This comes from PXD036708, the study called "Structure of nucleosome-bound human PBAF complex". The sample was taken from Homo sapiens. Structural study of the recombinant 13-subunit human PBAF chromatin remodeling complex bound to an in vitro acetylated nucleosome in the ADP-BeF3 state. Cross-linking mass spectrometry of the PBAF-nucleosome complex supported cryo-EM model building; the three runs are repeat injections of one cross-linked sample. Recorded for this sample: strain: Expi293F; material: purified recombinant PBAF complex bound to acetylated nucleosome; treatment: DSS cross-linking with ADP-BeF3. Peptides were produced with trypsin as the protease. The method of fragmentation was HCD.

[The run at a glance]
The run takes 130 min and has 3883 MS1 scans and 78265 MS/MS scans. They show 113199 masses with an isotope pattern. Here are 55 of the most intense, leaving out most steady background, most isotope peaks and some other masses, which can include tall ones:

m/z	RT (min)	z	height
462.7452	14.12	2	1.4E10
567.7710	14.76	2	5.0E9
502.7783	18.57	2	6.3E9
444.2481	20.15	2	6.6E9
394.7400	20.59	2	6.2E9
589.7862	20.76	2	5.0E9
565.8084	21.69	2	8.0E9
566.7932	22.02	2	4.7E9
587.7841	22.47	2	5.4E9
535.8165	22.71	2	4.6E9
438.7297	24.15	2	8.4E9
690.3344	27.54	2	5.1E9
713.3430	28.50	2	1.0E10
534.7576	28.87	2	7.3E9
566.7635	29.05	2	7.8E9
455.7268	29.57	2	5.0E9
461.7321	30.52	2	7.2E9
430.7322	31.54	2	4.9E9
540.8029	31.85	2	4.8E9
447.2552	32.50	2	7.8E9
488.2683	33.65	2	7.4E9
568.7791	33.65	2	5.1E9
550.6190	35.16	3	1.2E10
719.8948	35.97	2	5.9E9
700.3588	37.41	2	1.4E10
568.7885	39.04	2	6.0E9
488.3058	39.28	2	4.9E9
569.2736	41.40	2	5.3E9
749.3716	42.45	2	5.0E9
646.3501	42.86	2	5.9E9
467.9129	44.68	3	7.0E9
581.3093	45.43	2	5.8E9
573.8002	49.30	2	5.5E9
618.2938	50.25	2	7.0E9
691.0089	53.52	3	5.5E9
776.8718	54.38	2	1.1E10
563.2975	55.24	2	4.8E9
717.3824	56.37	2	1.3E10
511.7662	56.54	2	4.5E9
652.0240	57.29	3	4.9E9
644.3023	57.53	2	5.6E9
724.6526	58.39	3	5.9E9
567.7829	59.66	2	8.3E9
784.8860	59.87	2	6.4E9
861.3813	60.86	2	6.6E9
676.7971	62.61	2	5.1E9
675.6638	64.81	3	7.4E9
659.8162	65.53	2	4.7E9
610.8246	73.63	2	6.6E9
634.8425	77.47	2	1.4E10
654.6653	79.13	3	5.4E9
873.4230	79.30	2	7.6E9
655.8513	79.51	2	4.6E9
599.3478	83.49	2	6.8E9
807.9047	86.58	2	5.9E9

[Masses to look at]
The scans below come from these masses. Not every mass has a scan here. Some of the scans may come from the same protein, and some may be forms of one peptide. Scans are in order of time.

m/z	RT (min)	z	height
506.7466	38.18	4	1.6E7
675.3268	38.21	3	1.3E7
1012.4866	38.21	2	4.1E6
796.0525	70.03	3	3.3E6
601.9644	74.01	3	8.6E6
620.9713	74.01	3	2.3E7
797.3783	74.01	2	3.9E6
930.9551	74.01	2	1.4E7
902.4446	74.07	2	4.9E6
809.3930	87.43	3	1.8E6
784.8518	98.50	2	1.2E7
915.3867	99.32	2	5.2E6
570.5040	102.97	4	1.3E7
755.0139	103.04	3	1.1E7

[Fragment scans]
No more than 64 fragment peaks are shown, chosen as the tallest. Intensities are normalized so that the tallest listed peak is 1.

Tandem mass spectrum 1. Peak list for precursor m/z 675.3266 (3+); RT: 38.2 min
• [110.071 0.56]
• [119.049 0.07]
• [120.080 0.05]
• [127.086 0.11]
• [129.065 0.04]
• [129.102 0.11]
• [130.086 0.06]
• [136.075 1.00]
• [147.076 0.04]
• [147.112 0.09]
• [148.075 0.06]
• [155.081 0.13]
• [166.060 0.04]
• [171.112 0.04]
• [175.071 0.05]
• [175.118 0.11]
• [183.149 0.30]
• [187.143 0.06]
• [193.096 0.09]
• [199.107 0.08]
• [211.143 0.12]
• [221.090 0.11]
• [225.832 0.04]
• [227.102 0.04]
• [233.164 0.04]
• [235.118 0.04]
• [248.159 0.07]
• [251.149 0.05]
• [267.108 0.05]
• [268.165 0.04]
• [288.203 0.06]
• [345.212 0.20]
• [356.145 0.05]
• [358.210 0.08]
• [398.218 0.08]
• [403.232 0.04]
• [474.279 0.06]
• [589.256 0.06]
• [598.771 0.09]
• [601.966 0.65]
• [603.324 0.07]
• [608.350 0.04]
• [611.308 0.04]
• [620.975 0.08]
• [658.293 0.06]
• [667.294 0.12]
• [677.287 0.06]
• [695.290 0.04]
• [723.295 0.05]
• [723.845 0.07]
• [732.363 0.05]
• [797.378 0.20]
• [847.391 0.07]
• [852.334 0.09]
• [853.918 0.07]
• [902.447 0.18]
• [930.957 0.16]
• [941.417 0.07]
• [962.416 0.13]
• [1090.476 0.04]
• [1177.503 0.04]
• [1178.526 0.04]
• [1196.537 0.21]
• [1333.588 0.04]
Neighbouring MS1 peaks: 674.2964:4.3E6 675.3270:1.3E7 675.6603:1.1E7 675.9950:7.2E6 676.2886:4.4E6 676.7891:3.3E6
Putative IDs:
1. YGPIFIHPEETEHEPTK, probability 99%
From: Protein polybromo-1 (PBRM1, Q86U86)
Peak labels: 110.071 (Imm-H), 120.080 (Imm-F), 127.086 (int GP-28), 129.102 (y1-18), 130.086 (y1-17), 136.075 (Imm-Y), 147.112 (y1), 155.081 (int GP), 171.112 (int PT-28), 183.149 (int PI-28), 193.096 (a2), 199.107 (int PT), 211.143 (int PI), 221.090 (b2), 227.102 (int PE), 235.118 (int HP), 248.159 (y2), 251.149 (int IH), 267.108 (int EH), 268.165 (int GPI), 345.212 (y3), 356.145 (int PEE), 358.210 (int PIF), 398.218 (int FIH), 598.771 (y10(2+)), 601.966 (y15(3+)), 608.350 (int PIFIH), 611.308 (y5), 620.975 (y16(3+)), 658.293 (y11-18(2+)), 667.294 (y11(2+)), 723.295 (int PEETEH), 723.845 (y12(2+)), 797.378 (y13(2+)), 853.918 (y14(2+)), 902.447 (y15(2+)), 930.957 (y16(2+)), 1178.526 (y10-18), 1196.537 (y10), 1333.588 (y11)

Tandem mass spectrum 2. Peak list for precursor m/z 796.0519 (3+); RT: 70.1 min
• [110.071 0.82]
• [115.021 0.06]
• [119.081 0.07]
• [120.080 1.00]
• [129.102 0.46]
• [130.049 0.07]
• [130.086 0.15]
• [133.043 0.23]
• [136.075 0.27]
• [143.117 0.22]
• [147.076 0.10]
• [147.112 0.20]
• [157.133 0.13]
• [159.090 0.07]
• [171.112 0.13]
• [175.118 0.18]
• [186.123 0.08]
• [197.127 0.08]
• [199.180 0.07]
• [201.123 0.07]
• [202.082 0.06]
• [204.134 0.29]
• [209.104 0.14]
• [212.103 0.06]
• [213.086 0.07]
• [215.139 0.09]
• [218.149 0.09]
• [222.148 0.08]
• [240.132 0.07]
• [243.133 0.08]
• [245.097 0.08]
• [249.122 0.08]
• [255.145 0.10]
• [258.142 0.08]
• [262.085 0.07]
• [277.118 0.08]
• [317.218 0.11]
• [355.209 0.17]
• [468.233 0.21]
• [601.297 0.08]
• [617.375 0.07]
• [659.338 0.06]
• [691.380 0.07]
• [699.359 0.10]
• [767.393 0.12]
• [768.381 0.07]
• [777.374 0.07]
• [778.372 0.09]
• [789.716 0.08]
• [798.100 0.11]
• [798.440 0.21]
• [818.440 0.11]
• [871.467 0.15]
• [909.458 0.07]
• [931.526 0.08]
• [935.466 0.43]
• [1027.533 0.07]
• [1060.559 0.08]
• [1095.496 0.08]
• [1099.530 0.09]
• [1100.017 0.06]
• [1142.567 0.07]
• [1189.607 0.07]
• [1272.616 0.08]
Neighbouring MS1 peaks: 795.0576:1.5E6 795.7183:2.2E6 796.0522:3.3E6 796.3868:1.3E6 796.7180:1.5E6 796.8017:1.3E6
Putative IDs:
1. KEVFLSNLEETC[Carbamidomethyl]PM[Oxidation]TC[Carbamidomethyl]ILGK with an M+1 precursor, probability 98%
From: Protein polybromo-1 (PBRM1, Q86U86)
Peak labels: 120.080 (Imm-F), 129.102 (y1-18), 130.086 (y1-17), 133.043 (Imm-C(cam)), 147.112 (y1), 186.123 (y2-18), 204.134 (y2), 240.132 (b2-18), 258.142 (b2), 317.218 (y3), 468.233 (y8(2+)), 691.380 (y6), 789.716 (precursor-18(3+)), 818.440 (b7), 871.467 (y8-64), 931.526 (b8), 935.466 (y8), 1060.559 (b9), 1095.496 (y9), 1189.607 (b10)

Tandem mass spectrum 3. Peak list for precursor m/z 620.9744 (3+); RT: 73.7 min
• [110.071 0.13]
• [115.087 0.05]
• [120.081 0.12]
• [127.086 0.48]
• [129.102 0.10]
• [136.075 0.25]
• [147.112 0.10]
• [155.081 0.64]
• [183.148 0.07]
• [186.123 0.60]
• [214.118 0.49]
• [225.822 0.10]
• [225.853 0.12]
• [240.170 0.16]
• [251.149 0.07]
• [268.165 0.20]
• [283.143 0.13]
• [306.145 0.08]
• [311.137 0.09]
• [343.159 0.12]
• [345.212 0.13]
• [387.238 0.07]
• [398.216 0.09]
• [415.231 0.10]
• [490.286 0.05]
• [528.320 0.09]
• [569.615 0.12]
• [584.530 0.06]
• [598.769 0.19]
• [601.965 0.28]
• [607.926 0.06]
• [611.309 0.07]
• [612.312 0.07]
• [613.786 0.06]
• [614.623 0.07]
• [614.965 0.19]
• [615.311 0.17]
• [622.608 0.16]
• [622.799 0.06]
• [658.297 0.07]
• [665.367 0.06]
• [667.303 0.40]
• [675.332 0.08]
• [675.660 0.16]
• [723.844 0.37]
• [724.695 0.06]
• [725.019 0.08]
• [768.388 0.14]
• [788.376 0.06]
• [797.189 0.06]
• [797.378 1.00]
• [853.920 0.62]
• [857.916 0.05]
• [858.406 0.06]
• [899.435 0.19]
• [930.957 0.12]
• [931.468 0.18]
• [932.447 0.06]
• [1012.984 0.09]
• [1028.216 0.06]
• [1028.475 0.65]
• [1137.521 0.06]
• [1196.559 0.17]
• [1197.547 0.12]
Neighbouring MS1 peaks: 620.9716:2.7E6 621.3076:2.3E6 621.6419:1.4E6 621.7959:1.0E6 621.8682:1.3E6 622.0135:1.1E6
Compared with scan 1, this peptide measures about 163.06 Da lighter. Recurring here: scan 1's y3, y5, y10(2+), y11(2+), y12(2+), y13(2+), y14(2+) and y15(3+).
Putative IDs:
1. GPIFIHPEETEHEPTK, probability 99%
From: Protein polybromo-1 (PBRM1, Q86U86)
Peak labels: 110.071 (Imm-H), 120.081 (Imm-F), 127.086 (a2), 129.102 (y1-18), 147.112 (y1), 155.081 (b2), 240.170 (a3), 251.149 (int IH), 268.165 (b3), 345.212 (y3), 387.238 (a4), 398.216 (int FIH), 415.231 (b4), 528.320 (b5), 569.615 (y14(3+)), 598.769 (y10(2+)), 601.965 (y15(3+)), 611.309 (y5), 614.965 (precursor-18(3+)), 658.297 (y11-18(2+)), 665.367 (b6), 667.303 (y11(2+)), 723.844 (y12(2+)), 788.376 (y13-18(2+)), 797.378 (y13(2+)), 853.920 (y14(2+)), 930.957 (precursor(2+))

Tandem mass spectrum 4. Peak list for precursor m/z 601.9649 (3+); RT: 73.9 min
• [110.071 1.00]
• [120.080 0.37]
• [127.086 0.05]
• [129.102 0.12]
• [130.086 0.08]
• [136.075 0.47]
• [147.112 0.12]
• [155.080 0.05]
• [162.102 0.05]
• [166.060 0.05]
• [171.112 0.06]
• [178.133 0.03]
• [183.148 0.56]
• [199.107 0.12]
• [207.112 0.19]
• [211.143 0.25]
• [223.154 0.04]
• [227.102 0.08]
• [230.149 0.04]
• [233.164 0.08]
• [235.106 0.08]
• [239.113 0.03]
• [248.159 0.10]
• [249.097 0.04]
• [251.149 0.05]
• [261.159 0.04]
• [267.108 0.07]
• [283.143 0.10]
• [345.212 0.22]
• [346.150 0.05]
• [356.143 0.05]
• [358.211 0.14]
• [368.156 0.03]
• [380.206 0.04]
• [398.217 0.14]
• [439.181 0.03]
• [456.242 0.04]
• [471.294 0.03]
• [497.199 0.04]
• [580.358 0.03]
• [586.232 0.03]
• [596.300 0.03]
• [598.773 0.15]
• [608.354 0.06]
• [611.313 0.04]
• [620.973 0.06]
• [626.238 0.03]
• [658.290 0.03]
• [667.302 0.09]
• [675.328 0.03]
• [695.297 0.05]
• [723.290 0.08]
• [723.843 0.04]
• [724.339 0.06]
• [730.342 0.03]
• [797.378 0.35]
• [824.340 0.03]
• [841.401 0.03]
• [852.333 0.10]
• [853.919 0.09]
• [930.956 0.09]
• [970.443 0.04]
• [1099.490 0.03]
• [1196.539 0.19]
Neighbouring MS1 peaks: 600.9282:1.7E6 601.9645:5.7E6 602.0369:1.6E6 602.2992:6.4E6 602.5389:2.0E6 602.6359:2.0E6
Relative to scan 3, the neutral mass is about 57.03 Da lighter. The two peak together, so the shorter may have broken off the longer in the ion source. Recurring here: scan 3's y1, y3, y5, y10(2+), y11(2+), y12(2+), y13(2+) and y14(2+). Shifted by that mass: scan 3's b3 to 211.143 (b2 here), b4 to 358.211 (b3 here), b5 to 471.294 (b4 here), b6 to 608.354 (b5 here).
Putative IDs:
1. PIFIHPEETEHEPTK, probability 99%
From: Protein polybromo-1 (PBRM1, Q86U86)
Peak labels: 110.071 (Imm-H), 120.080 (Imm-F), 129.102 (y1-18), 130.086 (y1-17), 147.112 (y1), 171.112 (int PT-28), 183.148 (a2), 199.107 (int PT), 211.143 (b2), 223.154 (int IH-28), 227.102 (int PE), 230.149 (y2-18), 233.164 (int IF-28), 239.113 (int EH-28), 248.159 (y2), 249.097 (int EH-18), 251.149 (int IH), 261.159 (int IF), 267.108 (int EH), 345.212 (y3), 356.143 (int PEE), 358.211 (b3), 368.156 (int TEH), 398.217 (int FIH), 456.242 (y4-18), 471.294 (b4), 497.199 (int ETEH), 580.358 (a5), 586.232 (int PEETE), 598.773 (y10(2+)), 608.354 (b5), 611.313 (y5), 658.290 (y11-18(2+)), 667.302 (y11(2+)), 723.290 (int PEETEH), 723.843 (y12(2+)), 724.339 (y12(2+) isotope), 730.342 (b12(2+)), 797.378 (y13(2+)), 841.401 (y7), 853.919 (y14(2+)), 970.443 (y8), 1099.490 (y9), 1196.539 (y10)

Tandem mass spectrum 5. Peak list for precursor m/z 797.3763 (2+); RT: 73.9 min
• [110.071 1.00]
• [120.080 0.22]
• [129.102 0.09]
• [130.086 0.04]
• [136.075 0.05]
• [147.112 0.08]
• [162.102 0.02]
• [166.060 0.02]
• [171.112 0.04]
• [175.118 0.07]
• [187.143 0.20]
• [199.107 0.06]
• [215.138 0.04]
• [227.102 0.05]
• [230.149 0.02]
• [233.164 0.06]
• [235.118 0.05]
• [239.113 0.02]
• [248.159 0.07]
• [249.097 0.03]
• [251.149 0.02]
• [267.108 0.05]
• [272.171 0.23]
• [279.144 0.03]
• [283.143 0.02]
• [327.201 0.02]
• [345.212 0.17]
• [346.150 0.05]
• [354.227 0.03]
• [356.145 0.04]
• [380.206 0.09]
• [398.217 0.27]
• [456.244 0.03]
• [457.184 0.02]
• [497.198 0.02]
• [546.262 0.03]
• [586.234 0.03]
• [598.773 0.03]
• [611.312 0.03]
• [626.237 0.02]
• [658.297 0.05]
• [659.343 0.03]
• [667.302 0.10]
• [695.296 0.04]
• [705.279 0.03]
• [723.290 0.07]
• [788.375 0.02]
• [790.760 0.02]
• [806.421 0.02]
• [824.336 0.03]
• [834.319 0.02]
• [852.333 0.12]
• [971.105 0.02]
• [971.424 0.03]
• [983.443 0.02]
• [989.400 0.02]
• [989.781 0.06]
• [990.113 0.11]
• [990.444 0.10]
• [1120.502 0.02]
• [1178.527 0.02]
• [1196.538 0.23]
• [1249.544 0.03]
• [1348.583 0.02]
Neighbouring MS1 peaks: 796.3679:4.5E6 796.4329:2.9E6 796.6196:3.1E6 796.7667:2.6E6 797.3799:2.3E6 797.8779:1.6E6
Against scan 4, this peptide measures about 210.13 Da lighter. The two peak together, so the shorter may have broken off the longer in the ion source. Recurring here: that scan's y1, y2, y3, y5, y10, y10(2+) and y11(2+). Shifted by that mass: that scan's b5 to 398.217 (b3 here).
Putative IDs:
1. FIHPEETEHEPTK, probability 99%
From: Protein polybromo-1 (PBRM1, Q86U86)
Peak labels: 110.071 (Imm-H), 120.080 (Imm-F), 129.102 (y1-18), 130.086 (y1-17), 147.112 (y1), 171.112 (int PT-28), 199.107 (int PT), 227.102 (int PE), 230.149 (y2-18), 233.164 (a2), 235.118 (int HP), 239.113 (int EH-28), 248.159 (y2), 249.097 (int EH-18), 251.149 (int IH), 267.108 (int EH), 327.201 (y3-18), 345.212 (y3), 356.145 (int PEE), 380.206 (b3-18), 398.217 (b3), 456.244 (y4-18), 497.198 (int ETEH), 586.234 (int PEETE), 598.773 (y10(2+)), 611.312 (y5), 658.297 (y11-18(2+)), 667.302 (y11(2+)), 723.290 (int PEETEH), 788.375 (precursor-18(2+)), 983.443 (b8), 1120.502 (b9), 1178.527 (y10-18), 1196.538 (y10), 1249.544 (b10)

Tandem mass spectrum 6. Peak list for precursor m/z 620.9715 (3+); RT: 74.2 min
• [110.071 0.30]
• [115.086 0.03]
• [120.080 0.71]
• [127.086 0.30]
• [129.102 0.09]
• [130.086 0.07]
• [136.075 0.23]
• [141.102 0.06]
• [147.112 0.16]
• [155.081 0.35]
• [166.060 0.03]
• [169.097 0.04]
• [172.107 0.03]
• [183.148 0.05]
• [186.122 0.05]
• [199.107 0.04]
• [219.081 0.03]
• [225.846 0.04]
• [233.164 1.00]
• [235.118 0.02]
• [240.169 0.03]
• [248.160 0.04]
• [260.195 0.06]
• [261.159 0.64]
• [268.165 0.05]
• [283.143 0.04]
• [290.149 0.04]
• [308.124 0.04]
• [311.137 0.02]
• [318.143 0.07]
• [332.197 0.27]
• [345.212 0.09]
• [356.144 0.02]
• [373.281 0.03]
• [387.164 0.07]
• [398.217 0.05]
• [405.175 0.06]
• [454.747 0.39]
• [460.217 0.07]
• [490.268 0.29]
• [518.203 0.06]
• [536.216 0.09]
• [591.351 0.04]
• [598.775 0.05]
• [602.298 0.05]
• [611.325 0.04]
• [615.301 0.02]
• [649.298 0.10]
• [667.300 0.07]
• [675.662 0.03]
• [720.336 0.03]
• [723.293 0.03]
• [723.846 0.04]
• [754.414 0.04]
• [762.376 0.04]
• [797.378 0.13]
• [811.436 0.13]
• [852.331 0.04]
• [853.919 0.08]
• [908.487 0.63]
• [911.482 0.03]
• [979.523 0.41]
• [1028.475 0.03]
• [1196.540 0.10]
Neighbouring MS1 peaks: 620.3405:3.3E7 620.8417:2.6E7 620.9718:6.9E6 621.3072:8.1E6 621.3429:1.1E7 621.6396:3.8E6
The same precursor as scan 3. The peaks in common include that scan's b3, y1, y3, y10(2+), y11(2+), y12(2+), y13(2+) and y14(2+).
Putative IDs:
1. GPIFIHPEETEHEPTK, probability 99%
From: Protein polybromo-1 (PBRM1, Q86U86)
Peak labels: 110.071 (Imm-H), 120.080 (Imm-F), 127.086 (a2), 129.102 (y1-18), 130.086 (y1-17), 147.112 (y1), 155.081 (b2), 240.169 (a3), 248.160 (y2), 268.165 (b3), 345.212 (y3), 356.144 (int PEE), 398.217 (int FIH), 598.775 (y10(2+)), 615.301 (precursor-17(3+)), 667.300 (y11(2+)), 723.293 (int PEETEH), 723.846 (y12(2+)), 797.378 (y13(2+)), 853.919 (y14(2+)), 1196.540 (y10)

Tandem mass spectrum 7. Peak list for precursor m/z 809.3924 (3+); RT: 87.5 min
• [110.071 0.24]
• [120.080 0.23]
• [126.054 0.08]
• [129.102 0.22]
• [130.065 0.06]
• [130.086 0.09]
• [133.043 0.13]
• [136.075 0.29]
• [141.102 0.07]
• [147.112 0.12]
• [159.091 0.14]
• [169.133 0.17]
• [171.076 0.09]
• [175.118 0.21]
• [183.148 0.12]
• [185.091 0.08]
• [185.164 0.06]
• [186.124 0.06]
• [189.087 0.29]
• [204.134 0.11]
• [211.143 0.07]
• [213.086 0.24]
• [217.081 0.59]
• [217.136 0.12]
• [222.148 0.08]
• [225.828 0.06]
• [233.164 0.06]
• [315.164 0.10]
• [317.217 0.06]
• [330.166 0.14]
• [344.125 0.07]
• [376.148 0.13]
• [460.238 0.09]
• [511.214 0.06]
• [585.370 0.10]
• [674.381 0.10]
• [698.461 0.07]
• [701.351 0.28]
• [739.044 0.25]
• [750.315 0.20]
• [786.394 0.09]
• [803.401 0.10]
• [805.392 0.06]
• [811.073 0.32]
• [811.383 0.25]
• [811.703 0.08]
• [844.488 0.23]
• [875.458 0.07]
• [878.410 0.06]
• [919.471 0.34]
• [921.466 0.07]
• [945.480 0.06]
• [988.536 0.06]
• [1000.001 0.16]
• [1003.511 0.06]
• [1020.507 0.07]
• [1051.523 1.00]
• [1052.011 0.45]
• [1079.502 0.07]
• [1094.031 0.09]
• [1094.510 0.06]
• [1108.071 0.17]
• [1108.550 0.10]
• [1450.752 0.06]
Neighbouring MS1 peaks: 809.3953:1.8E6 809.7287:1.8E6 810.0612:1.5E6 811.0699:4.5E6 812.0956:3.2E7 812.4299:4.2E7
Putative IDs:
1. KE[Carbamidomethyl]VFLSNLEETC[Carbamidomethyl]PMTC[Carbamidomethyl]ILGK, probability 35%
2. [Carbamidomethyl]-KEVFLSNLEETC[Carbamidomethyl]PMTC[Carbamidomethyl]ILGK, probability 25%
3. K[Carbamidomethyl]EVFLSNLEETC[Carbamidomethyl]PMTC[Carbamidomethyl]ILGK, probability 25%
Localization is not certain.
From: Protein polybromo-1 (PBRM1, Q86U86)
Peak labels (first sequence): 120.080 (Imm-F), 129.102 (y1-18), 130.086 (y1-17), 133.043 (Imm-C(cam)), 147.112 (y1), 186.124 (y2-18), 204.134 (y2), 315.164 (b2), 317.217 (y3), 460.238 (y8(2+)), 674.381 (b5), 803.401 (precursor-18(3+)), 805.392 (y7-17), 875.458 (b7), 919.471 (y8), 988.536 (b8), 1079.502 (y9)

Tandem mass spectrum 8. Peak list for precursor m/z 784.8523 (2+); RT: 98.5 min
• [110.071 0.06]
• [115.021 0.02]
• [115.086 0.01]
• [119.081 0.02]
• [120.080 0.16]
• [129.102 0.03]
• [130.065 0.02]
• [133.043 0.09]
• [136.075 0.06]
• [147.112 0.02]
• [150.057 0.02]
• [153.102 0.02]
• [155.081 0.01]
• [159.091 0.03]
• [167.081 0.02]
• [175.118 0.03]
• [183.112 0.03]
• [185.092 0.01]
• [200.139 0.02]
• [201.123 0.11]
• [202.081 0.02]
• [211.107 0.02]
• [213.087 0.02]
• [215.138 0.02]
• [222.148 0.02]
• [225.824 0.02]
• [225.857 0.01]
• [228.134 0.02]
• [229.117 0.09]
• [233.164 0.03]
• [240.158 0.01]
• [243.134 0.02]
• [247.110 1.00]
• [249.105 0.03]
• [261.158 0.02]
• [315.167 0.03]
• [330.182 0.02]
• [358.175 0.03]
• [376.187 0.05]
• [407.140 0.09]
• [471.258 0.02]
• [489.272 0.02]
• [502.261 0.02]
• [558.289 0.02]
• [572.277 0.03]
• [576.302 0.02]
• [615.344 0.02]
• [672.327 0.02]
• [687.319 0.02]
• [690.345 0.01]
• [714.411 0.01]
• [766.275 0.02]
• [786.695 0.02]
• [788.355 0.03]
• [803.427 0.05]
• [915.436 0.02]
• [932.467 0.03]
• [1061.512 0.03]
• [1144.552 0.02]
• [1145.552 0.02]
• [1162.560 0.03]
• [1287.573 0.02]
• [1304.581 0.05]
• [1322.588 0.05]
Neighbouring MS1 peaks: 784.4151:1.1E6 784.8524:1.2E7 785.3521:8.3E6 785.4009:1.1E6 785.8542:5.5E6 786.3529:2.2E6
Putative IDs:
1. EVFLSNLEETC[Carbamidomethyl]PM, probability 90%
From: Protein polybromo-1 (PBRM1, Q86U86)
Peak labels: 120.080 (Imm-F), 133.043 (Imm-C(cam)), 150.057 (y1), 200.139 (int NL-28), 201.123 (a2), 202.081 (int SN), 211.107 (b2-18), 215.138 (int LE-28), 228.134 (int NL), 229.117 (b2), 233.164 (int FL-28), 243.134 (int LE), 247.110 (y2), 261.158 (int FL), 315.167 (int LSN), 358.175 (b3-18), 376.187 (b3), 407.140 (y3), 471.258 (b4-18), 489.272 (b4), 558.289 (b5-18), 576.302 (b5), 672.327 (b6-18), 690.345 (b6), 766.275 (y6), 803.427 (b7), 915.436 (b8-17), 932.467 (b8), 1061.512 (b9), 1144.552 (b10-18), 1145.552 (b10-18 isotope), 1162.560 (b10), 1304.581 (b11-18), 1322.588 (b11)

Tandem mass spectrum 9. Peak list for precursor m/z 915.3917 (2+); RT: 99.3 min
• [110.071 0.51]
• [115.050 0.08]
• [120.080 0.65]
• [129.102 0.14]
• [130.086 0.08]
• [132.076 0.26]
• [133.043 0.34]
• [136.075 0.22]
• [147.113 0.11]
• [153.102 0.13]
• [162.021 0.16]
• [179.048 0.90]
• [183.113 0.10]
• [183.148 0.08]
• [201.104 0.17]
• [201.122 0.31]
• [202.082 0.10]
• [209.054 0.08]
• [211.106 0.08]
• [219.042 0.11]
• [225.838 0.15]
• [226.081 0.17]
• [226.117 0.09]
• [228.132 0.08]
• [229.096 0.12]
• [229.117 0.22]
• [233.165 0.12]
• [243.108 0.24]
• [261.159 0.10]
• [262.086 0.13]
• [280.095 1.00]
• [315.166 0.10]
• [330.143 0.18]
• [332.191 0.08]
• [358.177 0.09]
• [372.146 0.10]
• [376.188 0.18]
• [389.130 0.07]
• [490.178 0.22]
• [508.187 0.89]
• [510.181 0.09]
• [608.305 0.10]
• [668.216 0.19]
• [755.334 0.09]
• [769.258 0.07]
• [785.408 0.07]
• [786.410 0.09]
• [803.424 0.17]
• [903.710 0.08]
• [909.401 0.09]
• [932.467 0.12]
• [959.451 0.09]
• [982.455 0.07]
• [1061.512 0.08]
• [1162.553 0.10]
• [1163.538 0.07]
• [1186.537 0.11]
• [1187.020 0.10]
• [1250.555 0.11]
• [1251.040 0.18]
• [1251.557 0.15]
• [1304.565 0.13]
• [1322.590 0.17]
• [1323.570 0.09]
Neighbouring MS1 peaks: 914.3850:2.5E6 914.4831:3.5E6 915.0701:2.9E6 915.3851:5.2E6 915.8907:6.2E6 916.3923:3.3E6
Relative to scan 8, the neutral mass is about 261.08 Da heavier. Recurring here: that scan's b2, b3, b7, b8, b9, b10 and b11. Moved by the same mass: scan 8's y2 to 508.187 (y4 here), y3 to 668.216 (y5 here).
Putative IDs:
1. EVFLSNLEETC[Carbamidomethyl]PMTC[Carbamidomethyl], probability 90%
From: Protein polybromo-1 (PBRM1, Q86U86)
Peak labels: 120.080 (Imm-F), 133.043 (Imm-C(cam)), 179.048 (y1), 201.122 (a2), 202.082 (int SN), 211.106 (b2-18), 228.132 (int NL), 229.117 (b2), 233.165 (int FL-28), 261.159 (int FL), 262.086 (y2-18), 280.095 (y2), 315.166 (int LSN), 358.177 (b3-18), 376.188 (b3), 389.130 (int C[Carbamidomethyl]PM), 490.178 (y4-18), 508.187 (y4), 668.216 (y5), 769.258 (y6), 785.408 (b7-18), 803.424 (b7), 932.467 (b8), 1061.512 (b9), 1162.553 (b10), 1304.565 (b11-18), 1322.590 (b11)

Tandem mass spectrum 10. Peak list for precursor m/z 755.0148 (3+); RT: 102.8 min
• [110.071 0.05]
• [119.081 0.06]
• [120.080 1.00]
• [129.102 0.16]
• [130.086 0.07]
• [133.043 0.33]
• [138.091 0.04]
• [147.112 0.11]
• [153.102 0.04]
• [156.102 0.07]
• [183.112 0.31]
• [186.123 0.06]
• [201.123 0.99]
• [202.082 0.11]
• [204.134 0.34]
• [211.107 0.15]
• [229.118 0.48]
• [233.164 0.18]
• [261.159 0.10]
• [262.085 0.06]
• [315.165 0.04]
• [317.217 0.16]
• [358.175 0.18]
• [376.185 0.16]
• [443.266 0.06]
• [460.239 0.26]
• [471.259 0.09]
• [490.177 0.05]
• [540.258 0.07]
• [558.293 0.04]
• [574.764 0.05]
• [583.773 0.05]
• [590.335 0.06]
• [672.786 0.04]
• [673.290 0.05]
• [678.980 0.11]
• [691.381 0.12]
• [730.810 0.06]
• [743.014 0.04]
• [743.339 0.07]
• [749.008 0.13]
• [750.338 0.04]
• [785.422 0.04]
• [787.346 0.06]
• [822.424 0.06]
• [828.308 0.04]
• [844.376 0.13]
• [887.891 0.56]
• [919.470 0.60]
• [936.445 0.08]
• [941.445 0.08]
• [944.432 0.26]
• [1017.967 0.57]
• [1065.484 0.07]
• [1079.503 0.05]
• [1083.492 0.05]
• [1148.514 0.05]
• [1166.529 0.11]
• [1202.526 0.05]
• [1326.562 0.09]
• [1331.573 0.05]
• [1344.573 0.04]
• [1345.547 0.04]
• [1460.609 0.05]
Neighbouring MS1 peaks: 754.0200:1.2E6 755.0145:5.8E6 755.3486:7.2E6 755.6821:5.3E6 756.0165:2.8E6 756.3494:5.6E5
Against scan 8, this peptide measures about 694.33 Da heavier. Shared peaks include scan 8's b2 and b3. Moved by the same mass: scan 8's y6 to 1460.609 (y12 here).
Putative IDs:
1. EVFLSNLEETC[Carbamidomethyl]PMTC[Carbamidomethyl]ILGK and a sodium ion in place of a proton (+21.982 Da), position not fixed by the fragments, probability 90%
From: Protein polybromo-1 (PBRM1, Q86U86)
Peak labels: 120.080 (Imm-F), 129.102 (y1-18), 130.086 (y1-17), 133.043 (Imm-C(cam)), 147.112 (y1), 186.123 (y2-18), 201.123 (a2), 202.082 (int SN), 204.134 (y2), 211.107 (b2-18), 229.118 (b2), 233.164 (int FL-28), 261.159 (int FL), 262.085 (int TC[Carbamidomethyl]), 315.165 (int LSN), 317.217 (y3), 358.175 (b3-18), 376.185 (b3), 460.239 (y8(2+)), 471.259 (b4-18), 490.177 (int TC[Carbamidomethyl]PM), 540.258 (y9(2+)), 558.293 (b5-18), 590.335 (y5), 678.980 (y17(3+)), 691.381 (y6), 730.810 (y12(2+)), 749.008 (precursor-18(3+)), 785.422 (b7-18), 787.346 (y13(2+)), 822.424 (y7), 844.376 (y14(2+)), 887.891 (y15(2+)), 919.470 (y8), 944.432 (y16(2+)), 1017.967 (y17(2+)), 1065.484 (b9-18), 1079.503 (y9), 1083.492 (b9), 1166.529 (b10-18), 1326.562 (b11-18), 1331.573 (y11), 1344.573 (b11), 1460.609 (y12)

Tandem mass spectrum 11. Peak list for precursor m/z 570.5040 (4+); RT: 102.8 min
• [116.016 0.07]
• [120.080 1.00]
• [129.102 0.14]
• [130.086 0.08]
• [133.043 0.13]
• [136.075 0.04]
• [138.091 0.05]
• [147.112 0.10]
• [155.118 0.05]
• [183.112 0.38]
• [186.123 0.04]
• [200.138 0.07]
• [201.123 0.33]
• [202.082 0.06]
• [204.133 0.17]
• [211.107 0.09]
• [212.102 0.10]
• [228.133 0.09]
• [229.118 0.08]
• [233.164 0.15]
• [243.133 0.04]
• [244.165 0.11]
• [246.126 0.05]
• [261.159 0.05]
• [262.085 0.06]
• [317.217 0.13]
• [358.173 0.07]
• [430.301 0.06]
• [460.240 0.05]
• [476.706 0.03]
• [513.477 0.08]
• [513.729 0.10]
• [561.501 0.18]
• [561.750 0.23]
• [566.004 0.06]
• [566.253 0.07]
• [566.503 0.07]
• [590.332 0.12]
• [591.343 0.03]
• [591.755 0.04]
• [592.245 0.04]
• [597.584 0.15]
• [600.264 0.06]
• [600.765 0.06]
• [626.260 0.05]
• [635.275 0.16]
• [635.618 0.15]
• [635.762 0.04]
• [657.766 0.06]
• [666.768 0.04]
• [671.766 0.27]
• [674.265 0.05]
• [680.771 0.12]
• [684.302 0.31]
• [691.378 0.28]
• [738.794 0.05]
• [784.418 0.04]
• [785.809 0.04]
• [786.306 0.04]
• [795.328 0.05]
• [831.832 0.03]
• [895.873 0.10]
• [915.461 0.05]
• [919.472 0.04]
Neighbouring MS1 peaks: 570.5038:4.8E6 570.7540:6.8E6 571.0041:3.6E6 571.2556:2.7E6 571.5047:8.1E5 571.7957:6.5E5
Compared with scan 10, the neutral mass is about 15.96 Da heavier. The peaks in common include scan 10's b2, y1, y2, y3, y5, y6, y8 and y8(2+). Moved by the same mass, divided by the ion's charge: scan 10's y12(2+) to 738.794, y13(2+) to 795.328, y15(2+) to 895.873.
Putative IDs:
1. EVFLSNLEETC[Carbamidomethyl]PMTC[Carbamidomethyl]ILGK and a calcium ion in place of two protons (+37.947 Da), position not fixed by the fragments, probability 90%
From: Protein polybromo-1 (PBRM1, Q86U86)
Peak labels: 120.080 (Imm-F), 129.102 (y1-18), 130.086 (y1-17), 133.043 (Imm-C(cam)), 147.112 (y1), 186.123 (y2-18), 200.138 (int NL-28), 201.123 (a2), 202.082 (int SN), 204.133 (y2), 211.107 (b2-18), 228.133 (int NL), 229.118 (b2), 233.164 (int FL-28), 243.133 (int LE), 261.159 (int FL), 262.085 (int TC[Carbamidomethyl]), 317.217 (y3), 358.173 (b3-18), 430.301 (y4), 460.240 (y8(2+)), 513.477 (y17(4+)), 513.729 (y17(4+) isotope), 566.004 (precursor-18(4+)), 566.253 (precursor-17(4+)), 566.503 (precursor-17(4+) isotope), 590.332 (y5), 691.378 (y6), 738.794 (y12(2+)), 795.328 (y13(2+)), 895.873 (y15(2+)), 919.472 (y8)

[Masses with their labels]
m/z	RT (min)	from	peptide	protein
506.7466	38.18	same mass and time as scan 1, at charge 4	YGPIFIHPEETEHEPTK	PBRM1
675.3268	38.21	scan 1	YGPIFIHPEETEHEPTK	PBRM1
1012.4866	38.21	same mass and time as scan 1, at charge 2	YGPIFIHPEETEHEPTK	PBRM1
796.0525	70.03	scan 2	KEVFLSNLEETC[Carbamidomethyl]PM[Oxidation]TC[Carbamidomethyl]ILGK with an M+1 precursor	PBRM1
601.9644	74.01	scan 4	PIFIHPEETEHEPTK	PBRM1
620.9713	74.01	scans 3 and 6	GPIFIHPEETEHEPTK	PBRM1
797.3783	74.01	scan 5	FIHPEETEHEPTK	PBRM1
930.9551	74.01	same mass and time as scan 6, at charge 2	GPIFIHPEETEHEPTK	PBRM1
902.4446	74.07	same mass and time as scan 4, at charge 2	PIFIHPEETEHEPTK	PBRM1
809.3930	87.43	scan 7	KE[Carbamidomethyl]VFLSNLEETC[Carbamidomethyl]PMTC[Carbamidomethyl]ILGK (site uncertain)	PBRM1
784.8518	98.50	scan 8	EVFLSNLEETC[Carbamidomethyl]PM	PBRM1
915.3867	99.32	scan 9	EVFLSNLEETC[Carbamidomethyl]PMTC[Carbamidomethyl]	PBRM1
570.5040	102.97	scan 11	EVFLSNLEETC[Carbamidomethyl]PMTC[Carbamidomethyl]ILGK with a calcium ion in place of two protons (+37.947 Da); the site is not settled	PBRM1
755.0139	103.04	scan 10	EVFLSNLEETC[Carbamidomethyl]PMTC[Carbamidomethyl]ILGK + a sodium ion in place of a proton (+21.982 Da) (site open)	PBRM1

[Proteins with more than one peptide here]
- Scans 1, 2, 3, 4, 5, 6, 7, 8, 9, 10 and 11: 8 peptides of Protein polybromo-1 (PBRM1, Q86U86). These scans cover residues 1192-1208 and 1213-1232 of its 1689 residues.